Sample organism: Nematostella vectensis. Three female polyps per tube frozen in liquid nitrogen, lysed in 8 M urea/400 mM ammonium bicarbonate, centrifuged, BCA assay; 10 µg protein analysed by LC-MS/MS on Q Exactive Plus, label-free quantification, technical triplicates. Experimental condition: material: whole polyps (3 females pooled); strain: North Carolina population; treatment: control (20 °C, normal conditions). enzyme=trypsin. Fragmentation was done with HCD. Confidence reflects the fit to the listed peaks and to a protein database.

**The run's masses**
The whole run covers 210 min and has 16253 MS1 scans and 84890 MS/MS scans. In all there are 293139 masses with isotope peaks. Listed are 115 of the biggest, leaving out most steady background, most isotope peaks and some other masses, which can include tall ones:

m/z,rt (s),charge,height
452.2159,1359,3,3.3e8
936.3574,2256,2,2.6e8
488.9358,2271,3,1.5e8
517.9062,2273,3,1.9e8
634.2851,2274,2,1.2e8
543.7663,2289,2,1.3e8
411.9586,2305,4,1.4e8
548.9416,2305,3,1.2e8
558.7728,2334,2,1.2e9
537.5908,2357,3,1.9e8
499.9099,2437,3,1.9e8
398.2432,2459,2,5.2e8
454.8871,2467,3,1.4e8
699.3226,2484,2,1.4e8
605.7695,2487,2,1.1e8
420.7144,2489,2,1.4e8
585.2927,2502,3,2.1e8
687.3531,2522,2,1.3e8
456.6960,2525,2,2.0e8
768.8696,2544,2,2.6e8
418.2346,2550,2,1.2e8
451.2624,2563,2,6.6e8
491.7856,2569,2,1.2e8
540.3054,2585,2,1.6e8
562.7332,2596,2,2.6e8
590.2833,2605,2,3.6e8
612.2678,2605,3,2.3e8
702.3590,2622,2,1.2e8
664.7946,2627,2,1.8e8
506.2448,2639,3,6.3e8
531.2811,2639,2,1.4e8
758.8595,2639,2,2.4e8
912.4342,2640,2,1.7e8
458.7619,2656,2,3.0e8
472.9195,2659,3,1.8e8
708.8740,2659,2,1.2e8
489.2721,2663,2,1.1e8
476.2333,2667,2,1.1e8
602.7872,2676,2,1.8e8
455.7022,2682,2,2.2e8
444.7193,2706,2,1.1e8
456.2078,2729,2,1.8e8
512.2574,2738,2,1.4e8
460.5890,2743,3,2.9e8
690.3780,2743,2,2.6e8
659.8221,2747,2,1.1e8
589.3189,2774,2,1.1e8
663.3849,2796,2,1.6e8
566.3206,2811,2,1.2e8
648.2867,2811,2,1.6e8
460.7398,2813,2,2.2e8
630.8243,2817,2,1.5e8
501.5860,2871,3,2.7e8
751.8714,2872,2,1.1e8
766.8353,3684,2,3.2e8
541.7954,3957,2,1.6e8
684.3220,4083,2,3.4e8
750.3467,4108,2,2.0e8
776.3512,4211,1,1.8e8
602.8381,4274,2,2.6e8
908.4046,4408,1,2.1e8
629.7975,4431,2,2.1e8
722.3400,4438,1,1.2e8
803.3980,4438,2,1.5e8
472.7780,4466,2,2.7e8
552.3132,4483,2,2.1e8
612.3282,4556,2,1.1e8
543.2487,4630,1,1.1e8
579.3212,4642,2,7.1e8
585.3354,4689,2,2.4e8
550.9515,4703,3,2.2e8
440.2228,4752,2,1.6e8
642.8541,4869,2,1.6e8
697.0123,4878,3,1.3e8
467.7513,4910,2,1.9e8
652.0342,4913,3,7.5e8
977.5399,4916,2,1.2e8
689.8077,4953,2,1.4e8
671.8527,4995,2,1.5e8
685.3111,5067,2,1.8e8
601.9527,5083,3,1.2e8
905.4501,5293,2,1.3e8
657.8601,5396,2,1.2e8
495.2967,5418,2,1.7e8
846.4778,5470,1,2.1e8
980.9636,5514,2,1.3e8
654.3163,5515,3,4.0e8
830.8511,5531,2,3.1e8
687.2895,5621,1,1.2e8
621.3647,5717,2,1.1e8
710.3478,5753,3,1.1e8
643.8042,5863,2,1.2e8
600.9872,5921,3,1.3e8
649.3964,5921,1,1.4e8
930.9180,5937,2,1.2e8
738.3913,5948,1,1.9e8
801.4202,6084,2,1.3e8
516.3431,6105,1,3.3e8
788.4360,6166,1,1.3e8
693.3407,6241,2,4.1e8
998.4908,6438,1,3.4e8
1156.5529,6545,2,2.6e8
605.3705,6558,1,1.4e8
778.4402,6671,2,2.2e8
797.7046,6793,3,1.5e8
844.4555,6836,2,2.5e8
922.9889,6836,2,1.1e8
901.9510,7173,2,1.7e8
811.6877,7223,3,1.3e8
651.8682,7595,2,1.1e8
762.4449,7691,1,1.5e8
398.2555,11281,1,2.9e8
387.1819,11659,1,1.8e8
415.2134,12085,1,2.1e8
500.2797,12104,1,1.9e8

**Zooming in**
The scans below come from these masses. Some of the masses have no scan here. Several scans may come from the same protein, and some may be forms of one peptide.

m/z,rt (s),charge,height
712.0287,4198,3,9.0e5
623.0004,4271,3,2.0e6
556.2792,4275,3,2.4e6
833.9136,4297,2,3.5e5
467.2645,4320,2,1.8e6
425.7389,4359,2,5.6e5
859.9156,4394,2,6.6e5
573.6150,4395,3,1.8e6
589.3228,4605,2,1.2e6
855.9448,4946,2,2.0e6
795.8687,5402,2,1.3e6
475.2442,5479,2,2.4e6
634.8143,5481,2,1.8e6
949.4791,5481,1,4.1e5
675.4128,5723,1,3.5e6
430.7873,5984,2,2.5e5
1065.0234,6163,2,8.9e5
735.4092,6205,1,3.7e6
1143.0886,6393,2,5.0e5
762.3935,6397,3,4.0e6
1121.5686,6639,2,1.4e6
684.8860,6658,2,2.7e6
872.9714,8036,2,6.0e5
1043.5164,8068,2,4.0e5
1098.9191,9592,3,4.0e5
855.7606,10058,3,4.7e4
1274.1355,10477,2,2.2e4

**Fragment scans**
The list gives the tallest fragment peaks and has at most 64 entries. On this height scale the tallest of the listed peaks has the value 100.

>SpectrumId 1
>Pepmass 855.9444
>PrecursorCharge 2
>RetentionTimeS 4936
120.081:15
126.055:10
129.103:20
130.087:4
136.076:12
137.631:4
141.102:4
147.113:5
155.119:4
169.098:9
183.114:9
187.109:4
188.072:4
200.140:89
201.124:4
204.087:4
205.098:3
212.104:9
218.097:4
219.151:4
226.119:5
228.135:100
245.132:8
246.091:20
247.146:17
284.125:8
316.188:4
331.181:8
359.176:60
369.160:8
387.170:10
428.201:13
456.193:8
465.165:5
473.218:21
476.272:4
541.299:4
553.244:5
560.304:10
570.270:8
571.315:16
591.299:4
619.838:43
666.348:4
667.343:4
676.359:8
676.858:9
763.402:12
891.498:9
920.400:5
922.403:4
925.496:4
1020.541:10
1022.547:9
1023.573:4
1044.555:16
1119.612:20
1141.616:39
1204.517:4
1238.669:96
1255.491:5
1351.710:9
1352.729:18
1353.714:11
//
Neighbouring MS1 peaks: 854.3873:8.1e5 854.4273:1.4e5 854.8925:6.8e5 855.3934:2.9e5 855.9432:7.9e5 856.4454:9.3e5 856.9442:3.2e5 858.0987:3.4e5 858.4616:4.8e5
What each peak is: 476.272 y4, 591.299 y5 +D, 1044.555 y10, 1141.616 y11 +P, 571.315 y11²⁺, 1238.669 y12 +P, 619.838 y12²⁺, 1352.729 y13 +N, 676.858 y13²⁺, 228.135 b2 +NL, 359.176 b3 +M, 473.218 b4 +N, 570.270 b5 +P, 201.124 y2-H2O, 456.193 b4-NH3, 553.244 b5-NH3, 200.140 a2, 331.181 a3, 212.104 internal-NP, 218.097 internal-MN-CO, 245.132 internal-LM, 246.091 internal-MN
Suggested sequence: NLMNPPPGTVVDKEVT
Probability correct: 0.90

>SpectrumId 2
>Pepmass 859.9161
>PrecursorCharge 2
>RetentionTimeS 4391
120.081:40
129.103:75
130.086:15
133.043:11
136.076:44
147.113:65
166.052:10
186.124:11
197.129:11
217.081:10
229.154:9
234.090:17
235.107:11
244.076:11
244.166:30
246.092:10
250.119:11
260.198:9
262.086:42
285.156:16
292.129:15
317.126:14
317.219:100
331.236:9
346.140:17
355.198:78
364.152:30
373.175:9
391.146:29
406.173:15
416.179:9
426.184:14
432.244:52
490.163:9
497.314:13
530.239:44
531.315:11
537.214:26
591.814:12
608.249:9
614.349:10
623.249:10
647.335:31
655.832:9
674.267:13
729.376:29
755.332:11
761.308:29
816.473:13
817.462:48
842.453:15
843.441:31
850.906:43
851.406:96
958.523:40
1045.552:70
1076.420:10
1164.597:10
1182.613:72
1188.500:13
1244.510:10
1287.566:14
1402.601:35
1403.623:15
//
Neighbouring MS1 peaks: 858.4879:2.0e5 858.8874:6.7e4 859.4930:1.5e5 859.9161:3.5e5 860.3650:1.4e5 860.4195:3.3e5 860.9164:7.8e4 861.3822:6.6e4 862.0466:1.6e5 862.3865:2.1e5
What each peak is: 147.113 y1 +K, 260.198 y2 +L, 317.219 y3 +G, 432.244 y4 +D, 531.315 y5 +V, 958.523 y9, 1045.552 y10 +S, 1182.613 y11 +H, 591.814 y11²⁺, 655.832 y12²⁺ +Q, 729.376 y13²⁺ +F, 262.086 b2 +C[+57.0215]T, 537.214 b4 +FQ, 674.267 b5 +H, 761.308 b6 +S, 1188.500 b10, 1287.566 b11 +V, 1402.601 b12 +D, 129.103 y1-H2O, 130.086 y1-NH3, 1164.597 y11-H2O, 647.335 y12-NH3²⁺, 244.076 b2-H2O, 391.146 b3-H2O, 133.043 a1, 234.090 a2, 850.906 p-H2O²⁺, 851.406 p-NH3²⁺, 120.081 imm. F
Suggested sequence: C[+57.0215]TFQHSGQELVDGLK
Probability correct: 0.99

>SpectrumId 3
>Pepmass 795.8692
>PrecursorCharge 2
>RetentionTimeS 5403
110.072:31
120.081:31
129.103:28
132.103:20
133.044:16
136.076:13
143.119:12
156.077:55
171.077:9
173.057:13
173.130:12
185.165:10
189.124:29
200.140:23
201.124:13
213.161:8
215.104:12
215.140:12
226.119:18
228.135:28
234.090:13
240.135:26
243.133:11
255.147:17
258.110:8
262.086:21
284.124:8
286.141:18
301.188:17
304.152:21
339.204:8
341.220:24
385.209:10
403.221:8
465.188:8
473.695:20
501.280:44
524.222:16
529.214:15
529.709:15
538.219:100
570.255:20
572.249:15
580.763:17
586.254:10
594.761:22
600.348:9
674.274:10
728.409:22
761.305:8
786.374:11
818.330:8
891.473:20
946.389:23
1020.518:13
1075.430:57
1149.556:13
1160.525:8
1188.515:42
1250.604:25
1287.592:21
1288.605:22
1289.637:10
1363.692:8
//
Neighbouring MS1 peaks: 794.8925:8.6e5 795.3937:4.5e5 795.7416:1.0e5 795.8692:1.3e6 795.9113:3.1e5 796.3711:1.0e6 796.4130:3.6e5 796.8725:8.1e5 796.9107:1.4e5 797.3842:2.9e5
Compared with scan 2, this peptide measures about 128.09 Da lighter. Shared peaks include scan 2's b2, b5, b6, b10 and b11. Shifted by that mass: scan 2's y2 to 132.103 (y1 here), y3 to 189.124 (y2 here), y4 to 304.152 (y3 here), y5 to 403.221 (y4 here).
What each peak is: 132.103 y1 +L, 189.124 y2 +G, 304.152 y3 +D, 403.221 y4 +V, 262.086 b2 +C[+57.0215]T, 674.274 b5 +FQH, 761.305 b6 +S, 818.330 b7 +G, 946.389 b8 +Q, 473.695 b8²⁺, 1075.430 b9 +E, 538.219 b9²⁺, 1188.515 b10 +L, 594.761 b10²⁺, 1287.592 b11 +V, 286.141 y3-H2O, 385.209 y4-H2O, 465.188 b8-NH3²⁺, 529.214 b9-H2O²⁺, 529.709 b9-NH3²⁺, 133.044 a1, 234.090 a2, 1160.525 a10, 173.057 internal-DG, 185.165 internal-LV-CO, 213.161 internal-LV, 215.104 internal-VD, 215.140 internal-EL-CO, 243.133 internal-EL, 258.110 internal-QE, 110.072 imm. H, 120.081 imm. F, 1288.605 b11 isotope
Suggested sequence: C[+57.0215]TFQHSGQELVDGL
Probability correct: 0.99

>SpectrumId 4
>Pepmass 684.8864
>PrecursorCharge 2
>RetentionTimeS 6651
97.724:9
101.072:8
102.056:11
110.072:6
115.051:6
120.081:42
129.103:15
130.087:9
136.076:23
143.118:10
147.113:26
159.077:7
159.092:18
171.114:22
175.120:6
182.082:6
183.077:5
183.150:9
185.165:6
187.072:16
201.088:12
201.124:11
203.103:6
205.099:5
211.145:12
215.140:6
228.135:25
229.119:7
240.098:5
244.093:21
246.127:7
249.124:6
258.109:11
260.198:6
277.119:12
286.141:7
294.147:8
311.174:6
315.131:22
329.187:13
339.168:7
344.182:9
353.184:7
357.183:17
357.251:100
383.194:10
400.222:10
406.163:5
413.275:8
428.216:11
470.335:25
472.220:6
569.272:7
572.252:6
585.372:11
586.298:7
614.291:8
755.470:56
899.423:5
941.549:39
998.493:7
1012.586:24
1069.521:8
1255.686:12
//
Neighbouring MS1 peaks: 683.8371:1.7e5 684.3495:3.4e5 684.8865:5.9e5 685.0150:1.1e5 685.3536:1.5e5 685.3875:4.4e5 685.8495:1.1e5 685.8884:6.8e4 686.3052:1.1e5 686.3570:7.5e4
What each peak is: 147.113 y1 +K, 260.198 y2 +L, 357.251 y3 +P, 470.335 y4 +I, 755.470 y7 +AVD, 941.549 y8 +W, 1012.586 y9 +A, 171.114 b2 +LG, 228.135 b3 +G, 428.216 b5 +EA, 614.291 b6 +W, 899.423 b9 +AVD, 129.103 y1-H2O, 130.087 y1-NH3, 339.168 b4-H2O, 143.118 a2, 400.222 a5, 586.298 a6, 115.051 internal-GG, 159.077 internal-GE-CO, 183.077 internal-EA-H2O, 183.150 internal-IP-CO, 187.072 internal-GE, 201.088 internal-EA, 201.124 internal-DI-CO, 211.145 internal-IP, 229.119 internal-DI, 240.098 internal-GEA-H2O, 244.093 internal-GGE, 258.109 internal-GEA, 286.141 internal-AVD, 315.131 internal-GGEA, 472.220 internal-WAVD, 102.056 imm. E, 159.092 imm. W
Suggested sequence: LGGEAWAVDIPLK
Probability correct: 0.99

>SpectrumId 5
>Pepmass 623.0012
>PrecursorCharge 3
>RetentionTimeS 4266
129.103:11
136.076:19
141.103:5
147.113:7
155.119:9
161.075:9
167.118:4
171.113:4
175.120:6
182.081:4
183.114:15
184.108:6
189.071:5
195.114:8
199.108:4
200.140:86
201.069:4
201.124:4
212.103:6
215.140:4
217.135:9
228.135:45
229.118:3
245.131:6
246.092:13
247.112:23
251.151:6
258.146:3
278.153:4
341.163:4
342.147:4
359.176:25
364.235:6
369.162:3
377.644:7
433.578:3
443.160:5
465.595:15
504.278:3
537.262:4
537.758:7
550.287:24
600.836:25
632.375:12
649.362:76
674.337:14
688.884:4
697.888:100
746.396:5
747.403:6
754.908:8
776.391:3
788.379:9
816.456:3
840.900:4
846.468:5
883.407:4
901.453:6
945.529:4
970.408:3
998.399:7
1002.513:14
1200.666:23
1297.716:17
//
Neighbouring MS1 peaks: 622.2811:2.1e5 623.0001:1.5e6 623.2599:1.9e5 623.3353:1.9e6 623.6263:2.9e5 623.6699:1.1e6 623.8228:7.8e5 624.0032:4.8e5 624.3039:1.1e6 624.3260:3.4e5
Relative to scan 1, this peptide measures about 156.11 Da heavier. The peaks in common include scan 1's b2 and b3. Shifted by that mass, divided by the ion's charge: that scan's y4 to 632.375 (y5 here), y5 to 747.403 (y6 here), y10 to 1200.666 (y11 here), y11 to 1297.716 (y12 here), y11²⁺ to 649.362 (y12²⁺ here).
What each peak is: 175.120 y1 +R, 504.278 y4 +EVT, 632.375 y5 +K, 747.403 y6 +D, 846.468 y7 +V, 1200.666 y11, 600.836 y11²⁺, 1297.716 y12 +P, 649.362 y12²⁺, 697.888 y13²⁺ +P, 754.908 y14²⁺ +N, 228.135 b2 +NL, 359.176 b3 +M, 688.884 y13-H2O²⁺, 746.396 y14-NH3²⁺, 341.163 b3-H2O, 342.147 b3-NH3, 200.140 a2, 167.118 internal-PP-CO, 183.114 internal-TV-H2O, 184.108 internal-NP-CO, 195.114 internal-PP, 201.124 internal-TV, 212.103 internal-NP, 229.118 internal-EV, 245.131 internal-LM, 246.092 internal-MN, 258.146 internal-KE
Suggested sequence: NLMNPPPGTVVDKEVTR
Probability correct: 0.99

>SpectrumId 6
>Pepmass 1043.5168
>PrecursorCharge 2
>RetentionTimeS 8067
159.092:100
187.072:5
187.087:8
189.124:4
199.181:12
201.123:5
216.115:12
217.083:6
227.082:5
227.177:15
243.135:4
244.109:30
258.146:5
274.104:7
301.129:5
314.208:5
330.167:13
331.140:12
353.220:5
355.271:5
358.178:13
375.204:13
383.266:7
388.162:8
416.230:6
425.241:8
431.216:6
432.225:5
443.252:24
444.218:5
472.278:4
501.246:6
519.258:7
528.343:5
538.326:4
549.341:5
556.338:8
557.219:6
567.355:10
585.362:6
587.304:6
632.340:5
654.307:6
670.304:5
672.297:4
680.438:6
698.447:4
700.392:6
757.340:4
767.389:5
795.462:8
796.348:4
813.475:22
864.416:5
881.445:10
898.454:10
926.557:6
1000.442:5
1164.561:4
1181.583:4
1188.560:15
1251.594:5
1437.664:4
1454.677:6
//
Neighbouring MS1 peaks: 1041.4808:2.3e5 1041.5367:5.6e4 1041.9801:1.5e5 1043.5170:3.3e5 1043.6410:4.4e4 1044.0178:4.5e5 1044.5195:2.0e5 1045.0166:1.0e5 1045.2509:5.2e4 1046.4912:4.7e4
What each peak is: 189.124 y2 +GL, 375.204 y3 +W, 432.225 y4 +G, 519.258 y5 +S, 632.340 y6 +L, 1188.560 y12, 227.177 b2 +LI, 314.208 b3 +S, 443.252 b4 +E, 556.338 b5 +I, 1181.583 b11, 1454.677 b14 +SGE, 501.246 y5-H2O, 425.241 b4-H2O, 538.326 b5-H2O, 767.389 b7-NH3, 881.445 b8-NH3, 1164.561 b11-NH3, 1251.594 b12-NH3, 1437.664 b14-NH3, 199.181 a2, 528.343 a5, 187.072 internal-DA, 201.123 internal-IS, 216.115 internal-GW-CO, 217.083 internal-SE, 243.135 internal-EI, 244.109 internal-GW, 258.146 internal-LSG, 274.104 internal-DAS, 301.129 internal-GWG, 330.167 internal-ISE, 331.140 internal-SGW, 388.162 internal-SGWG, 557.219 internal-PDASGE, 159.092 imm. W
Suggested sequence: LISEINNNPDASGELSGWGL
Probability correct: 0.99

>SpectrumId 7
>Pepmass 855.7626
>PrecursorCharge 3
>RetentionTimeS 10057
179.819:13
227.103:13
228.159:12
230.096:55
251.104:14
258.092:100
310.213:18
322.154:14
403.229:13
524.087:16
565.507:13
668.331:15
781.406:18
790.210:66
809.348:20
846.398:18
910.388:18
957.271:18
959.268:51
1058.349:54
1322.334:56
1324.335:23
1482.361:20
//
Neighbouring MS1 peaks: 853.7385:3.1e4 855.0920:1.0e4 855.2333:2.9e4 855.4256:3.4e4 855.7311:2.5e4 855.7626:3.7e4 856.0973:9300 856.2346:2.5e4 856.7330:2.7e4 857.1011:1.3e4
What each peak is: 322.154 y2 +M[+15.9949]R, 809.348 y7, 910.388 y8 +T, 668.331 b7, 781.406 b8 +L, 846.398 y8-CH4SO
Suggested sequence: GADDPVLLLPELC[+57.0215]FLTGLSDDM[+15.9949]R as its M+2 isotope
Probability correct: 0.60

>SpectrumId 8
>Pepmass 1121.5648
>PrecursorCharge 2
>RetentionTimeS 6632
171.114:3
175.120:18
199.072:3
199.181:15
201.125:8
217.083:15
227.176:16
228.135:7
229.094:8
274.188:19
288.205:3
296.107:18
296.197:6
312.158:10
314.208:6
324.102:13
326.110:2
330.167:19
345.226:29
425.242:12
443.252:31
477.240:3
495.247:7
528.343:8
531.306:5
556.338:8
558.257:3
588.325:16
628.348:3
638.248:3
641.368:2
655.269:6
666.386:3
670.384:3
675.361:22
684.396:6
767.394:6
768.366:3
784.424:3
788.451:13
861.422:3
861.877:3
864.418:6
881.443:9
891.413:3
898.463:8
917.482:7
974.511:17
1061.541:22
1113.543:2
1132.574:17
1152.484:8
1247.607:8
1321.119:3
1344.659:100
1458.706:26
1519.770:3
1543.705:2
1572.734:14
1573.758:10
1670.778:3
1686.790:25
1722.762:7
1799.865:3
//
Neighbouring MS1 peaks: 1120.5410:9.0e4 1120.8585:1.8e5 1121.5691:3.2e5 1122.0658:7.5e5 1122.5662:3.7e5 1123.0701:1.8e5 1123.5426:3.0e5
Relative to scan 6, this peptide measures about 156.10 Da heavier. The peaks in common include that scan's b2, b3, b4 and b5. Shifted by that mass: that scan's y2 to 345.226 (y3 here), y3 to 531.306 (y4 here), y4 to 588.325 (y5 here), y5 to 675.361 (y6 here), y6 to 788.451 (y7 here).
What each peak is: 175.120 y1 +R, 288.205 y2 +L, 345.226 y3 +G, 531.306 y4 +W, 588.325 y5 +G, 675.361 y6 +S, 788.451 y7 +L, 917.482 y8 +E, 974.511 y9 +G, 1061.541 y10 +S, 1132.574 y11 +A, 1247.607 y12 +D, 1344.659 y13 +P, 1458.706 y14 +N, 1572.734 y15 +N, 1686.790 y16 +N, 1799.865 y17 +I, 227.176 b2 +LI, 314.208 b3 +S, 443.252 b4 +E, 556.338 b5 +I, 670.384 b6 +N, 784.424 b7 +N, 898.463 b8 +N, 296.197 b3-H2O, 425.242 b4-H2O, 767.394 b7-NH3, 881.443 b8-NH3, 199.181 a2, 528.343 a5, 171.114 internal-GL, 199.072 internal-SE-H2O, 201.125 internal-IS, 217.083 internal-SE, 228.135 internal-IN, 229.094 internal-NN, 312.158 internal-ISE-H2O, 330.167 internal-ISE
Suggested sequence: LISEINNNPDASGELSGWGLR
Probability correct: 0.99

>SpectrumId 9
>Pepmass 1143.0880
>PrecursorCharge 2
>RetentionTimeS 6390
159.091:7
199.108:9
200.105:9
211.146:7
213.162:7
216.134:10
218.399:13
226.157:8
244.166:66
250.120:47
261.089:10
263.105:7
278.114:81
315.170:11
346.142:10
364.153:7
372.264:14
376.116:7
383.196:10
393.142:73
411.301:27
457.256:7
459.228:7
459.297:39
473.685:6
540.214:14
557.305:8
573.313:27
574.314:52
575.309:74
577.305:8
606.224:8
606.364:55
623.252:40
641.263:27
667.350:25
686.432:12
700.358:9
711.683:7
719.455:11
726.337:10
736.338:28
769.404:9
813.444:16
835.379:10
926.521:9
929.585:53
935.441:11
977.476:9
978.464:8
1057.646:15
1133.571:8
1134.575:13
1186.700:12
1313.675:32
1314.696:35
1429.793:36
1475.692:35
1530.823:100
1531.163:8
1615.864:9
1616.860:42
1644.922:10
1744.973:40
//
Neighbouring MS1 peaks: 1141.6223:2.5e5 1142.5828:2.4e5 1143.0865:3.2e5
What each peak is: 244.166 y2 +PK, 372.264 y3 +K, 459.297 y4 +S, 606.364 y5 +F, 719.455 y6 +L, 929.585 y8 +PL, 1057.646 y9 +Q, 1186.700 y10 +E, 1429.793 y12 +DQ, 1530.823 y13 +T, 1744.973 y15 +TI, 278.114 b2 +NY, 393.142 b3 +D, 540.214 b4 +F, 641.263 b5 +T, 226.157 y2-H2O, 813.444 y14-H2O²⁺, 261.089 b2-NH3, 376.116 b3-NH3, 623.252 b5-H2O, 736.338 b6-H2O, 250.120 a2, 1133.571 p-H2O²⁺, 211.146 internal-PL, 216.134 internal-SK, 263.105 internal-DF, 346.142 internal-DFT-H2O, 364.153 internal-DFT, 686.432 internal-PLLFSK
Suggested sequence: NYDFTITDQEQPLLFSKPK as its M+1 isotope
Probability correct: 0.99

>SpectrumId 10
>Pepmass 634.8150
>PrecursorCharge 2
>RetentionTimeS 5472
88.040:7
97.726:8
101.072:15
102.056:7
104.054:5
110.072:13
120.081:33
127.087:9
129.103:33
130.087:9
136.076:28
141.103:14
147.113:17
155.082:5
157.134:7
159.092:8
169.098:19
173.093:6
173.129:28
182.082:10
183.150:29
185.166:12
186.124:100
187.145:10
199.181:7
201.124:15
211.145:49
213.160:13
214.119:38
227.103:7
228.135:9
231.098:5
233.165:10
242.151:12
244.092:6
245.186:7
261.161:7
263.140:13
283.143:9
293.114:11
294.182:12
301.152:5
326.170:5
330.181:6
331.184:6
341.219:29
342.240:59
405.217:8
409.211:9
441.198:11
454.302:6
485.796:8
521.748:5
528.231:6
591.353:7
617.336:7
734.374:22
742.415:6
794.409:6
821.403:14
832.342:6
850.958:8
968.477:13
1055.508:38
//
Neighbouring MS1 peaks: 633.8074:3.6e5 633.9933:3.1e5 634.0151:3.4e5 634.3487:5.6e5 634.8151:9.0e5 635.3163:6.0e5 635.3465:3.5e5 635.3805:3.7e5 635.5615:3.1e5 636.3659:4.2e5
What each peak is: 147.113 y1 +K, 294.182 y2 +F, 409.211 y3 +D, 734.374 y6 +PEV, 821.403 y7 +S, 968.477 y8 +F, 1055.508 y9 +S, 214.119 b2 +NV, 301.152 b3 +S, 129.103 y1-H2O, 130.087 y1-NH3, 283.143 b3-H2O, 186.124 a2, 326.170 internal-PEV, 441.198 internal-PEVD, 88.040 imm. D, 102.056 imm. E, 120.081 imm. F
Suggested sequence: NVSFSPEVDFK
Probability correct: 0.99

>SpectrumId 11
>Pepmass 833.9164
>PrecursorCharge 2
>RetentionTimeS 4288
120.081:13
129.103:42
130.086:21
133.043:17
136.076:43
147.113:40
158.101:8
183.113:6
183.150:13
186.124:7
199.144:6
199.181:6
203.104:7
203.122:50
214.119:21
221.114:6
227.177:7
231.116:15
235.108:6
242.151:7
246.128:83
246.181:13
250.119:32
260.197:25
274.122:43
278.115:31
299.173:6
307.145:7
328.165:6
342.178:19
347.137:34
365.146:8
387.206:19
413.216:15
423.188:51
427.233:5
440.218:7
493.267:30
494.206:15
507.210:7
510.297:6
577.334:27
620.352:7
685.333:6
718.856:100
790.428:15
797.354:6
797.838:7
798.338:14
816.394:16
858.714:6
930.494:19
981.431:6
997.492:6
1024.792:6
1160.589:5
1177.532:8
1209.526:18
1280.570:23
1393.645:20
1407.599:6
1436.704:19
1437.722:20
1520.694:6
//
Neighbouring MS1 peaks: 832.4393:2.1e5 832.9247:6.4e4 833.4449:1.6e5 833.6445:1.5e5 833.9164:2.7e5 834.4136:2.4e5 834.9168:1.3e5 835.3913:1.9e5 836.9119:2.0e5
What each peak is: 147.113 y1 +K, 260.197 y2 +L, 510.297 y4 +SY, 997.492 y8, 1436.704 y12, 718.856 y12²⁺, 231.116 b2 +MV, 328.165 b3 +P, 1407.599 b12, 1520.694 b13 +L, 129.103 y1-H2O, 130.086 y1-NH3, 493.267 y4-NH3, 1209.526 y10-NH3, 203.122 a2, 440.218 internal-PLND, 136.076 imm. Y
Suggested sequence: MVPLNDDRTDSYLK
Probability correct: 0.90

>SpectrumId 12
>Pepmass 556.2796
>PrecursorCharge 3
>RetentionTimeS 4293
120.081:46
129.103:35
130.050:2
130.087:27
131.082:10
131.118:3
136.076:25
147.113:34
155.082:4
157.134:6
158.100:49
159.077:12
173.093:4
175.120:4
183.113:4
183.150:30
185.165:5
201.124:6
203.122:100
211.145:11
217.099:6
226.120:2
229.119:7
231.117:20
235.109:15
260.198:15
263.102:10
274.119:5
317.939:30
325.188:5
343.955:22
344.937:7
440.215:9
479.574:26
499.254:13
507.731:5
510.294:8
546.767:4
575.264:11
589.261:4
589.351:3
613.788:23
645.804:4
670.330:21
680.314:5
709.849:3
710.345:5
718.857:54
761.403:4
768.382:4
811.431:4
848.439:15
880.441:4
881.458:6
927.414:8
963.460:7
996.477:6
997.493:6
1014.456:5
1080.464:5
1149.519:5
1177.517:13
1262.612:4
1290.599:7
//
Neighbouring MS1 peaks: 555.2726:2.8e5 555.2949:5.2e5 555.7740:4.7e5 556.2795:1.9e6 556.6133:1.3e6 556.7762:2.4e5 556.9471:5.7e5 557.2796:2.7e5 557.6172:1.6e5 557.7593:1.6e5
The same neutral mass as scan 11, at another charge and at about the same time. The peaks in common include scan 11's b2, y1, y2, y4, y8 and y12²⁺.
What each peak is: 147.113 y1 +K, 260.198 y2 +L, 510.294 y4 +SY, 997.493 y8, 499.254 y8²⁺, 613.788 y10²⁺ +ND, 718.857 y12²⁺ +PL, 479.574 y12³⁺, 231.117 b2 +MV, 670.330 b6, 129.103 y1-H2O, 130.087 y1-NH3, 709.849 y12-H2O²⁺, 710.345 y12-NH3²⁺, 203.122 a2, 183.150 internal-PL-CO, 211.145 internal-PL, 325.188 internal-PLN, 440.215 internal-PLND, 136.076 imm. Y
Suggested sequence: MVPLNDDRTDSYLK
Probability correct: 0.99

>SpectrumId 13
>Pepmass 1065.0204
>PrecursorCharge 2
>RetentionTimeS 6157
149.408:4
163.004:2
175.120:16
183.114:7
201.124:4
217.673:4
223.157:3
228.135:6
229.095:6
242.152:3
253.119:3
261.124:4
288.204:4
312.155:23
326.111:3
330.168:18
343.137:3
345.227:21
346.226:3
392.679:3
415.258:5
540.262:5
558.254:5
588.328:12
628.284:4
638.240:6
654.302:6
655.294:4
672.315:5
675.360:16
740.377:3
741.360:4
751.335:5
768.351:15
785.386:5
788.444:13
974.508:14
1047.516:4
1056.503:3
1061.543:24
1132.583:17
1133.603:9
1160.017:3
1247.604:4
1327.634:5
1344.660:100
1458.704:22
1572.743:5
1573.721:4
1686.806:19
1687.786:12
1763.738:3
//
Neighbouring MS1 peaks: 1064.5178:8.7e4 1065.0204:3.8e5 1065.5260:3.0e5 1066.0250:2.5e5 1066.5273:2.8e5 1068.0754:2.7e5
Against scan 8, this peptide measures about 113.09 Da lighter. Shared peaks include that scan's y9, y10, y11, y12, y13, y14, y15 and y16. Moved by the same mass: scan 8's b3 to 201.124 (b2 here), b4 to 330.168 (b3 here), b8 to 785.386 (b7 here).
What each peak is: 175.120 y1 +R, 288.204 y2 +L, 345.227 y3 +G, 588.328 y5 +GW, 675.360 y6 +S, 788.444 y7 +L, 974.508 y9 +GE, 1061.543 y10 +S, 1132.583 y11 +A, 1247.604 y12 +D, 1344.660 y13 +P, 1458.704 y14 +N, 1572.743 y15 +N, 1686.806 y16 +N, 201.124 b2 +IS, 330.168 b3 +E, 785.386 b7, 1327.634 y13-NH3, 183.114 b2-H2O, 312.155 b3-H2O, 768.351 b7-NH3, 1056.503 p-NH3²⁺, 228.135 internal-IN, 229.095 internal-NN, 343.137 internal-NNN
Suggested sequence: ISEINNNPDASGELSGWGLR
Probability correct: 0.99

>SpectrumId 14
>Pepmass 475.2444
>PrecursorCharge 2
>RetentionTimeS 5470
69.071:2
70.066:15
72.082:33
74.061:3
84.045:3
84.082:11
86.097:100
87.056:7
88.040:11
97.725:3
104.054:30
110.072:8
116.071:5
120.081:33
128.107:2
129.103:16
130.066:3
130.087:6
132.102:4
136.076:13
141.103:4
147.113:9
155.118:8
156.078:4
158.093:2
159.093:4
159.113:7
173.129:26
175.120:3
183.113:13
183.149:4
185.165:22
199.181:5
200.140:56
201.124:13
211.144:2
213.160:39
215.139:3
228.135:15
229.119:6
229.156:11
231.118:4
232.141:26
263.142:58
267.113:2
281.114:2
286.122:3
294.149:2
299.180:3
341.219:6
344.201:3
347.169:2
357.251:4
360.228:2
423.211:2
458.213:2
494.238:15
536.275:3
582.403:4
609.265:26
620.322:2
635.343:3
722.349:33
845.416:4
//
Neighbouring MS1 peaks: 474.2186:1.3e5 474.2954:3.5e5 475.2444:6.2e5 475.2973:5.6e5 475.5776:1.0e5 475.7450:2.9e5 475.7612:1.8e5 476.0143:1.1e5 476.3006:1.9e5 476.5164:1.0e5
What each peak is: 175.120 y1 +R, 232.141 y2 +G, 347.169 y3 +D, 494.238 y4 +F, 609.265 y5 +D, 722.349 y6 +L, 228.135 b2 +NL, 341.219 b3 +L, 158.093 y1-NH3, 87.056 a1, 200.140 a2, 201.124 internal-LD-CO, 229.119 internal-LD, 86.097 imm. L/I, 88.040 imm. D, 120.081 imm. F
Suggested sequence: NLLDFDGR
Probability correct: 0.99

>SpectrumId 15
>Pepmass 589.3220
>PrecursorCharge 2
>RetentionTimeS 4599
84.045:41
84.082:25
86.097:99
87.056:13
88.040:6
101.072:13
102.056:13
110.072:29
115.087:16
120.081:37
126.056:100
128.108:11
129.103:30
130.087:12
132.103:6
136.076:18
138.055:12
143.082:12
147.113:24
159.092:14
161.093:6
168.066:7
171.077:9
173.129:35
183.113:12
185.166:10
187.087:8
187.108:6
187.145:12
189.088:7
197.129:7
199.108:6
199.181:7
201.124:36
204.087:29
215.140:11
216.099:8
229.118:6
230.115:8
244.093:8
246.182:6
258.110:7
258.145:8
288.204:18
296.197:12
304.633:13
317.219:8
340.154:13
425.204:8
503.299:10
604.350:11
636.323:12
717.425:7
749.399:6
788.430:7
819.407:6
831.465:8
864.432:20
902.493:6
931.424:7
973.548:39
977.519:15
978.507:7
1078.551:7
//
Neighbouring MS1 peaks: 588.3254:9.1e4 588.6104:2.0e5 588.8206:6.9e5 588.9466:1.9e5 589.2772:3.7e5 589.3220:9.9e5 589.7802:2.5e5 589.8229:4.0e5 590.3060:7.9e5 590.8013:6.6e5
What each peak is: 147.113 y1 +K, 246.182 y2 +V, 636.323 y6, 749.399 y7 +L, 864.432 y8 +D, 977.519 y9 +L, 201.124 b2 +VT, 129.103 y1-H2O, 130.087 y1-NH3, 183.113 b2-H2O, 296.197 b3-H2O, 173.129 a2, 84.082 imm. K-NH3, 86.097 imm. L/I, 88.040 imm. D
Suggested sequence: VTLDLSTSDVK
Probability correct: 0.99

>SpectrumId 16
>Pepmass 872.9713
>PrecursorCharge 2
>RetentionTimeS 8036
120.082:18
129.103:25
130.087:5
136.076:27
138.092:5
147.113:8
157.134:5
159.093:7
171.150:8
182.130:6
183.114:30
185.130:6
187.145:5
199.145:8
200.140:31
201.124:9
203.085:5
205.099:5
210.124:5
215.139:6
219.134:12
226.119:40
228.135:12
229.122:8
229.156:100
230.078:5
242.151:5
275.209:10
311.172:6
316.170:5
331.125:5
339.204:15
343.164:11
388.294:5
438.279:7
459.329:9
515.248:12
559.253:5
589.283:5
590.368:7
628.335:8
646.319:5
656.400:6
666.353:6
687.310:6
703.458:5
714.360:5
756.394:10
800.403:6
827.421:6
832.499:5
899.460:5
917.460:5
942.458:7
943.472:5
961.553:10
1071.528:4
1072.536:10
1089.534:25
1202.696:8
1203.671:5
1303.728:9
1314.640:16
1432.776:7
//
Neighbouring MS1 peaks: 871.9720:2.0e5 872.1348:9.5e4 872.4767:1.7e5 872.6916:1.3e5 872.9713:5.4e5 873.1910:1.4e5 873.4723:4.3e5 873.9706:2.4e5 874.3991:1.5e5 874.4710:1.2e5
What each peak is: 219.134 y2 +VT, 656.400 y6, 185.130 b2 +AL, 515.248 b5 +SNE, 628.335 b6 +I, 756.394 b7 +Q, 827.421 b8 +A, 942.458 b9 +D, 1089.534 b10 +F, 1314.640 b12 +PQ, 201.124 y2-H2O, 1071.528 b10-H2O, 157.134 a2, 331.125 internal-SNE, 339.204 internal-PQI, 120.082 imm. F
Suggested sequence: ALSNEIQADFPQIVVT
Probability correct: 0.99

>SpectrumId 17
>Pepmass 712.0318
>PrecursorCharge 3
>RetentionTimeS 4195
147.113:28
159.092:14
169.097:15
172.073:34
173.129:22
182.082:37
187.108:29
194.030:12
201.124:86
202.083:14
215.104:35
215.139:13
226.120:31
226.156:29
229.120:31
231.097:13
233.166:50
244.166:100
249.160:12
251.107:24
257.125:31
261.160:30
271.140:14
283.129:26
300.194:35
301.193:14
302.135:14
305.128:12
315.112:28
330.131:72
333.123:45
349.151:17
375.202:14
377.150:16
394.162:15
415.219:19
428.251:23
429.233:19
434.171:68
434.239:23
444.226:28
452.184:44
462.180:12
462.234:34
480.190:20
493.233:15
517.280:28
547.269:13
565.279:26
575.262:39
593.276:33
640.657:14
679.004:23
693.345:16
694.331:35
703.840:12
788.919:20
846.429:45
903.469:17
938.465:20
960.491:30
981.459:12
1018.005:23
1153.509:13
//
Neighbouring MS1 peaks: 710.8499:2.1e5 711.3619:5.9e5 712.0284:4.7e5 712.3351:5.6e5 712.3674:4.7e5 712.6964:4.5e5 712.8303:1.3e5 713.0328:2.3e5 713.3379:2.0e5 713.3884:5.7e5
What each peak is: 147.113 y1 +K, 244.166 y2 +P, 788.919 y13²⁺, 846.429 y14²⁺ +D, 960.491 y16²⁺ +DI, 640.657 y16³⁺, 1018.005 y17²⁺ +D, 679.004 y17³⁺, 215.104 b2 +VD, 330.131 b3 +D, 226.156 y2-H2O, 428.251 y4-H2O, 429.233 y4-NH3, 187.108 a2, 302.135 a3, 159.092 imm. W
Suggested sequence: VDDIDWNKRPNSTFTTPK
Probability correct: 0.90

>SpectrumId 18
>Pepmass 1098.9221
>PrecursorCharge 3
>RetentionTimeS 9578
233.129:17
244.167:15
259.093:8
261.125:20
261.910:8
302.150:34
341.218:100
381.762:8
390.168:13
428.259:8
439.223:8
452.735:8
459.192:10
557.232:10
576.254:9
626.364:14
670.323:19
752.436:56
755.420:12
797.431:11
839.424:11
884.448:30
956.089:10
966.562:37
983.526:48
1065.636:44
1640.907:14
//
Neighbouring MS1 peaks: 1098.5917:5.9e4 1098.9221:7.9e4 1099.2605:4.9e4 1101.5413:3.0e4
What each peak is: 244.167 y2 +PK, 341.218 y3 +P, 428.259 y4 +S, 752.436 y7 +PNL, 966.562 y9 +TL, 1065.636 y10 +V, 1640.907 y15, 626.364 b6, 755.420 b7 +E, 884.448 b8 +E, 983.526 b9 +V, 233.129 internal-PY-CO, 259.093 internal-EE, 261.125 internal-PY, 390.168 internal-PYE, 670.323 internal-PTGWDI
Suggested sequence: AAWLALEEVPTGWDIPYESVVTLPNLSPPK as its M+2 isotope
Probability correct: 0.90

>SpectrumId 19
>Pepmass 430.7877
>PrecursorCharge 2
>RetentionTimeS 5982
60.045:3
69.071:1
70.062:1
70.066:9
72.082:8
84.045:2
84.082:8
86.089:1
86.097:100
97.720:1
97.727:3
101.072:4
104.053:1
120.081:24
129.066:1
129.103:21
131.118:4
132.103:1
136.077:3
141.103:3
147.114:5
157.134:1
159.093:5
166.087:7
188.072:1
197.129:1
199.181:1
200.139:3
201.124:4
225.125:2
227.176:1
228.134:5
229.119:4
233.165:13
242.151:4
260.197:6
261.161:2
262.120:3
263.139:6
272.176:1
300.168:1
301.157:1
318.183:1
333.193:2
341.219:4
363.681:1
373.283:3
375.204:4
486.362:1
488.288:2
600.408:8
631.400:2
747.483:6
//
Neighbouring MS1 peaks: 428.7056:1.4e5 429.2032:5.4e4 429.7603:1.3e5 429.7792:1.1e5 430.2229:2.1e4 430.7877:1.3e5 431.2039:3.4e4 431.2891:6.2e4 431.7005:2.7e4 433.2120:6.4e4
What each peak is: 147.114 y1 +K, 260.197 y2 +L, 373.283 y3 +I, 486.362 y4 +I, 600.408 y5 +N, 747.483 y6 +F, 261.161 b2 +LF, 375.204 b3 +N, 488.288 b4 +I, 129.103 y1-H2O, 233.165 a2, 199.181 internal-II-CO, 200.139 internal-NI-CO, 227.176 internal-II, 228.134 internal-NI, 262.120 internal-FN, 341.219 internal-NII, 84.082 imm. K-NH3, 86.097 imm. L/I, 120.081 imm. F
Suggested sequence: LFNIILK
Probability correct: 0.90

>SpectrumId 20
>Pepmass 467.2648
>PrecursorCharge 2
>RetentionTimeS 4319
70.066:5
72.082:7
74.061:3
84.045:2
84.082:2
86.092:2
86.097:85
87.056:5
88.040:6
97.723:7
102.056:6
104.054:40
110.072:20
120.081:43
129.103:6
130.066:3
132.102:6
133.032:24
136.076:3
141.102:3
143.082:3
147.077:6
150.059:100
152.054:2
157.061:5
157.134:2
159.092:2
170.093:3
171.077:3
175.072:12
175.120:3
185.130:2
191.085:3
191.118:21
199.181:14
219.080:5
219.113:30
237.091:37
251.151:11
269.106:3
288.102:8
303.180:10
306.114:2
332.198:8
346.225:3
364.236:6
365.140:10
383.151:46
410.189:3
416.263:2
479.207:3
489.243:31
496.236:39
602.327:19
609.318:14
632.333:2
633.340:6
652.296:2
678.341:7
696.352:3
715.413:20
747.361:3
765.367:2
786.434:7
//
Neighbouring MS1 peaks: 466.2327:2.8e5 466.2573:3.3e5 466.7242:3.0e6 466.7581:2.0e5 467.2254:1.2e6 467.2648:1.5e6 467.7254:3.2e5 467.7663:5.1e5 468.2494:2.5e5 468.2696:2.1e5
What each peak is: 175.120 y1 +R, 303.180 y2 +Q, 489.243 y4 +GE, 602.327 y5 +I, 715.413 y6 +L, 219.113 b2 +FA, 332.198 b3 +L, 191.118 a2, 84.045 imm. E-H2O, 86.097 imm. L/I, 102.056 imm. E, 120.081 imm. F
Suggested sequence: FALIGEQR
Probability correct: 0.99

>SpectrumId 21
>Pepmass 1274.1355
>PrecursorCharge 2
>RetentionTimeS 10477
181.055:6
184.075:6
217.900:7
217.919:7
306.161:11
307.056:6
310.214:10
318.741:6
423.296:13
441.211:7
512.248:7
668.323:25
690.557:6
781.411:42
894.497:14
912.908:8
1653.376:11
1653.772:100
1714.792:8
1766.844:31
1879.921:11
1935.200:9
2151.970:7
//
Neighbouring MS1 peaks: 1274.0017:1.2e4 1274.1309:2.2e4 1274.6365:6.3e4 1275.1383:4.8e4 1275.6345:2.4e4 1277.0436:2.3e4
What each peak is: 306.161 y2 +MR, 1653.772 y14, 1766.844 y15 +L, 1879.921 y16 +L, 668.323 b7, 781.411 b8 +L, 894.497 b9 +L, 310.214 internal-PVL, 423.296 internal-PVLL
Suggested sequence: GADDPVLLLPELC[+57.0215]FLTGLSDDMR
Probability correct: 0.60

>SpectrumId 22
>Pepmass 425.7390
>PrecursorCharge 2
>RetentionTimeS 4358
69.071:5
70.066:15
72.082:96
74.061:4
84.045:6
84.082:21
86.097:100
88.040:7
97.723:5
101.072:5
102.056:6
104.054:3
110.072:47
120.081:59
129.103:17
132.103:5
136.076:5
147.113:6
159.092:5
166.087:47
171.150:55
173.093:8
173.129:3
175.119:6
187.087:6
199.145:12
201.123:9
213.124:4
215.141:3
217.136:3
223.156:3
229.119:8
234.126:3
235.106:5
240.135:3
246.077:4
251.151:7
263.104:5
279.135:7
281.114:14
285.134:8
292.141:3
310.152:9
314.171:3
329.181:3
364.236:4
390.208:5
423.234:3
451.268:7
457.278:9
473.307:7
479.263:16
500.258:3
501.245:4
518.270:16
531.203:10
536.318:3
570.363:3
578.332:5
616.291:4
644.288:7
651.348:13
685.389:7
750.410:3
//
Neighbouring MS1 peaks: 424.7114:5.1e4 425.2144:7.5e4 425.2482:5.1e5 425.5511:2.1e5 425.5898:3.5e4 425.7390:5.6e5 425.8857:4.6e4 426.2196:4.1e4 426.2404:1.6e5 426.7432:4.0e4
What each peak is: 166.087 y1 +F, 281.114 y2 +D, 457.278 b4, 570.363 b5 +L, 685.389 b6 +D, 263.104 y2-H2O, 240.135 b2-NH3, 173.129 internal-TV-CO, 201.123 internal-TV, 229.119 internal-LD, 329.181 internal-QTV, 72.082 imm. V, 74.061 imm. T, 84.045 imm. Q-NH3, 84.082 imm. K-NH3, 86.097 imm. L/I, 88.040 imm. D, 101.072 imm. Q, 120.081 imm. F
Suggested sequence: KQTVLDF
Probability correct: 0.30

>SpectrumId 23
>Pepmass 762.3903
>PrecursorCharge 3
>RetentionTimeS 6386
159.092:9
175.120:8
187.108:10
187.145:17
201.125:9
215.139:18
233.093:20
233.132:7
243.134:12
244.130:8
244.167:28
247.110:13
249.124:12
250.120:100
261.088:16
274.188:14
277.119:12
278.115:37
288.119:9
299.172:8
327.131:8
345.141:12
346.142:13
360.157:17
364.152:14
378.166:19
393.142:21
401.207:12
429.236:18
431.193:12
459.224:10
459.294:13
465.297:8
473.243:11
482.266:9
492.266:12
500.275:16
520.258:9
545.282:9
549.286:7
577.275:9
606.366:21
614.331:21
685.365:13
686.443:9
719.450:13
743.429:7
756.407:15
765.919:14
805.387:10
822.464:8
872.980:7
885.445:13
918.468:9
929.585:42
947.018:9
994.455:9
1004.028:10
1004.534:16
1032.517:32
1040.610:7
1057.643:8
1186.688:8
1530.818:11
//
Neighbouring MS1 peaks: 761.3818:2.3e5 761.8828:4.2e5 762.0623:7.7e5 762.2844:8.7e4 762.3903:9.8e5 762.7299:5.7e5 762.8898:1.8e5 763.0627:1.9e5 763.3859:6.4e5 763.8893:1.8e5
What each peak is: 244.167 y2 +PK, 459.294 y4 +SK, 606.366 y5 +F, 719.450 y6 +L, 929.585 y8 +PL, 465.297 y8²⁺, 1057.643 y9 +Q, 1186.688 y10 +E, 1530.818 y13 +TDQ, 765.919 y13²⁺, 822.464 y14²⁺ +I, 872.980 y15²⁺ +T, 1004.028 y17²⁺ +DF, 278.115 b2 +NY, 393.142 b3 +D, 1040.610 y9-NH3, 261.088 b2-NH3, 250.120 a2, 327.131 internal-TDQ-H2O, 345.141 internal-TDQ, 346.142 internal-DFT-H2O, 364.152 internal-DFT, 1004.534 y17²⁺ isotope
Suggested sequence: NYDFTITDQEQPLLFSKPK as its M+1 isotope
Probability correct: 0.99

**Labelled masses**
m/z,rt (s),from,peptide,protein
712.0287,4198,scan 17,VDDIDWNKRPNSTFTTPK,Piwi1 (A0A286RTH9)
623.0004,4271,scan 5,NLMNPPPGTVVDKEVTR,Piwi1 (A0A286RTH9)
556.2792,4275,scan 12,MVPLNDDRTDSYLK,Piwi1 (A0A286RTH9)
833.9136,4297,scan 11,MVPLNDDRTDSYLK,Piwi1 (A0A286RTH9)
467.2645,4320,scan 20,FALIGEQR,Piwi1 (A0A286RTH9)
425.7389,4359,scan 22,KQTVLDF (only a guess),"Piwi1 (A0A286RTH9), if the peptide is right"
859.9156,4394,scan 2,C[+57.0215]TFQHSGQELVDGLK,Piwi1 (A0A286RTH9)
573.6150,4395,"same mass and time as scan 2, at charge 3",C[+57.0215]TFQHSGQELVDGLK,Piwi1 (A0A286RTH9)
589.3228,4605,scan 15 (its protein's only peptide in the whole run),VTLDLSTSDVK,Kazal-like domain-containing protein (A7RGA2) (rests on one peptide)
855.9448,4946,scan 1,NLMNPPPGTVVDKEVT,Piwi1 (A0A286RTH9)
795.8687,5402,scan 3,C[+57.0215]TFQHSGQELVDGL,Piwi1 (A0A286RTH9)
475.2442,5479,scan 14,NLLDFDGR,Piwi1 (A0A286RTH9)
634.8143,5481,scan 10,NVSFSPEVDFK,Piwi1 (A0A286RTH9)
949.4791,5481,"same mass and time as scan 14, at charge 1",NLLDFDGR,Piwi1 (A0A286RTH9)
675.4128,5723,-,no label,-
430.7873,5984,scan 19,LFNIILK,Piwi1 (A0A286RTH9)
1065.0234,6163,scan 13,ISEINNNPDASGELSGWGLR,Piwi1 (A0A286RTH9)
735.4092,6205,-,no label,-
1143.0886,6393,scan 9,NYDFTITDQEQPLLFSKPK as its M+1 isotope,Piwi1 (A0A286RTH9)
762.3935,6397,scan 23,NYDFTITDQEQPLLFSKPK as its M+1 isotope,Piwi1 (A0A286RTH9)
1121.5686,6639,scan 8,LISEINNNPDASGELSGWGLR,Piwi1 (A0A286RTH9)
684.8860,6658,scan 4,LGGEAWAVDIPLK,Piwi1 (A0A286RTH9)
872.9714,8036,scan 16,ALSNEIQADFPQIVVT,Piwi1 (A0A286RTH9)
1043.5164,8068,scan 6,LISEINNNPDASGELSGWGL,Piwi1 (A0A286RTH9)
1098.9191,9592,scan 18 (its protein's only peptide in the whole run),AAWLALEEVPTGWDIPYESVVTLPNLSPPK as its M+2 isotope,Kazal-like domain-containing protein (A7RGA2) (rests on one peptide)
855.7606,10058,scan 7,GADDPVLLLPELC[+57.0215]FLTGLSDDM[+15.9949]R as its M+2 isotope (uncertain),"Piwi1 (A0A286RTH9), if the peptide is right"
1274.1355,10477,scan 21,GADDPVLLLPELC[+57.0215]FLTGLSDDMR (uncertain),"Piwi1 (A0A286RTH9), if the peptide is right"

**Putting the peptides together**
- Scans 1, 2, 3, 4, 5, 6, 8, 9, 10, 11, 12, 13, 14, 16, 17, 19, 20 and 23: 16 peptides of Piwi1 (A0A286RTH9). These scans cover residues 133-143, 147-154, 215-221, 324-341, 353-371, 432-452, 456-463, 539-568, 622-634, 672-686 and 770-786 of its 876 residues. Scans 7, 21 and 22 may belong here too.
- Scans 15 and 18: 2 peptides of Kazal-like domain-containing protein (NEMVEDRAFT_v1g196762, A7RGA2). These scans cover residues 194-223 and 388-398 of its 712 residues.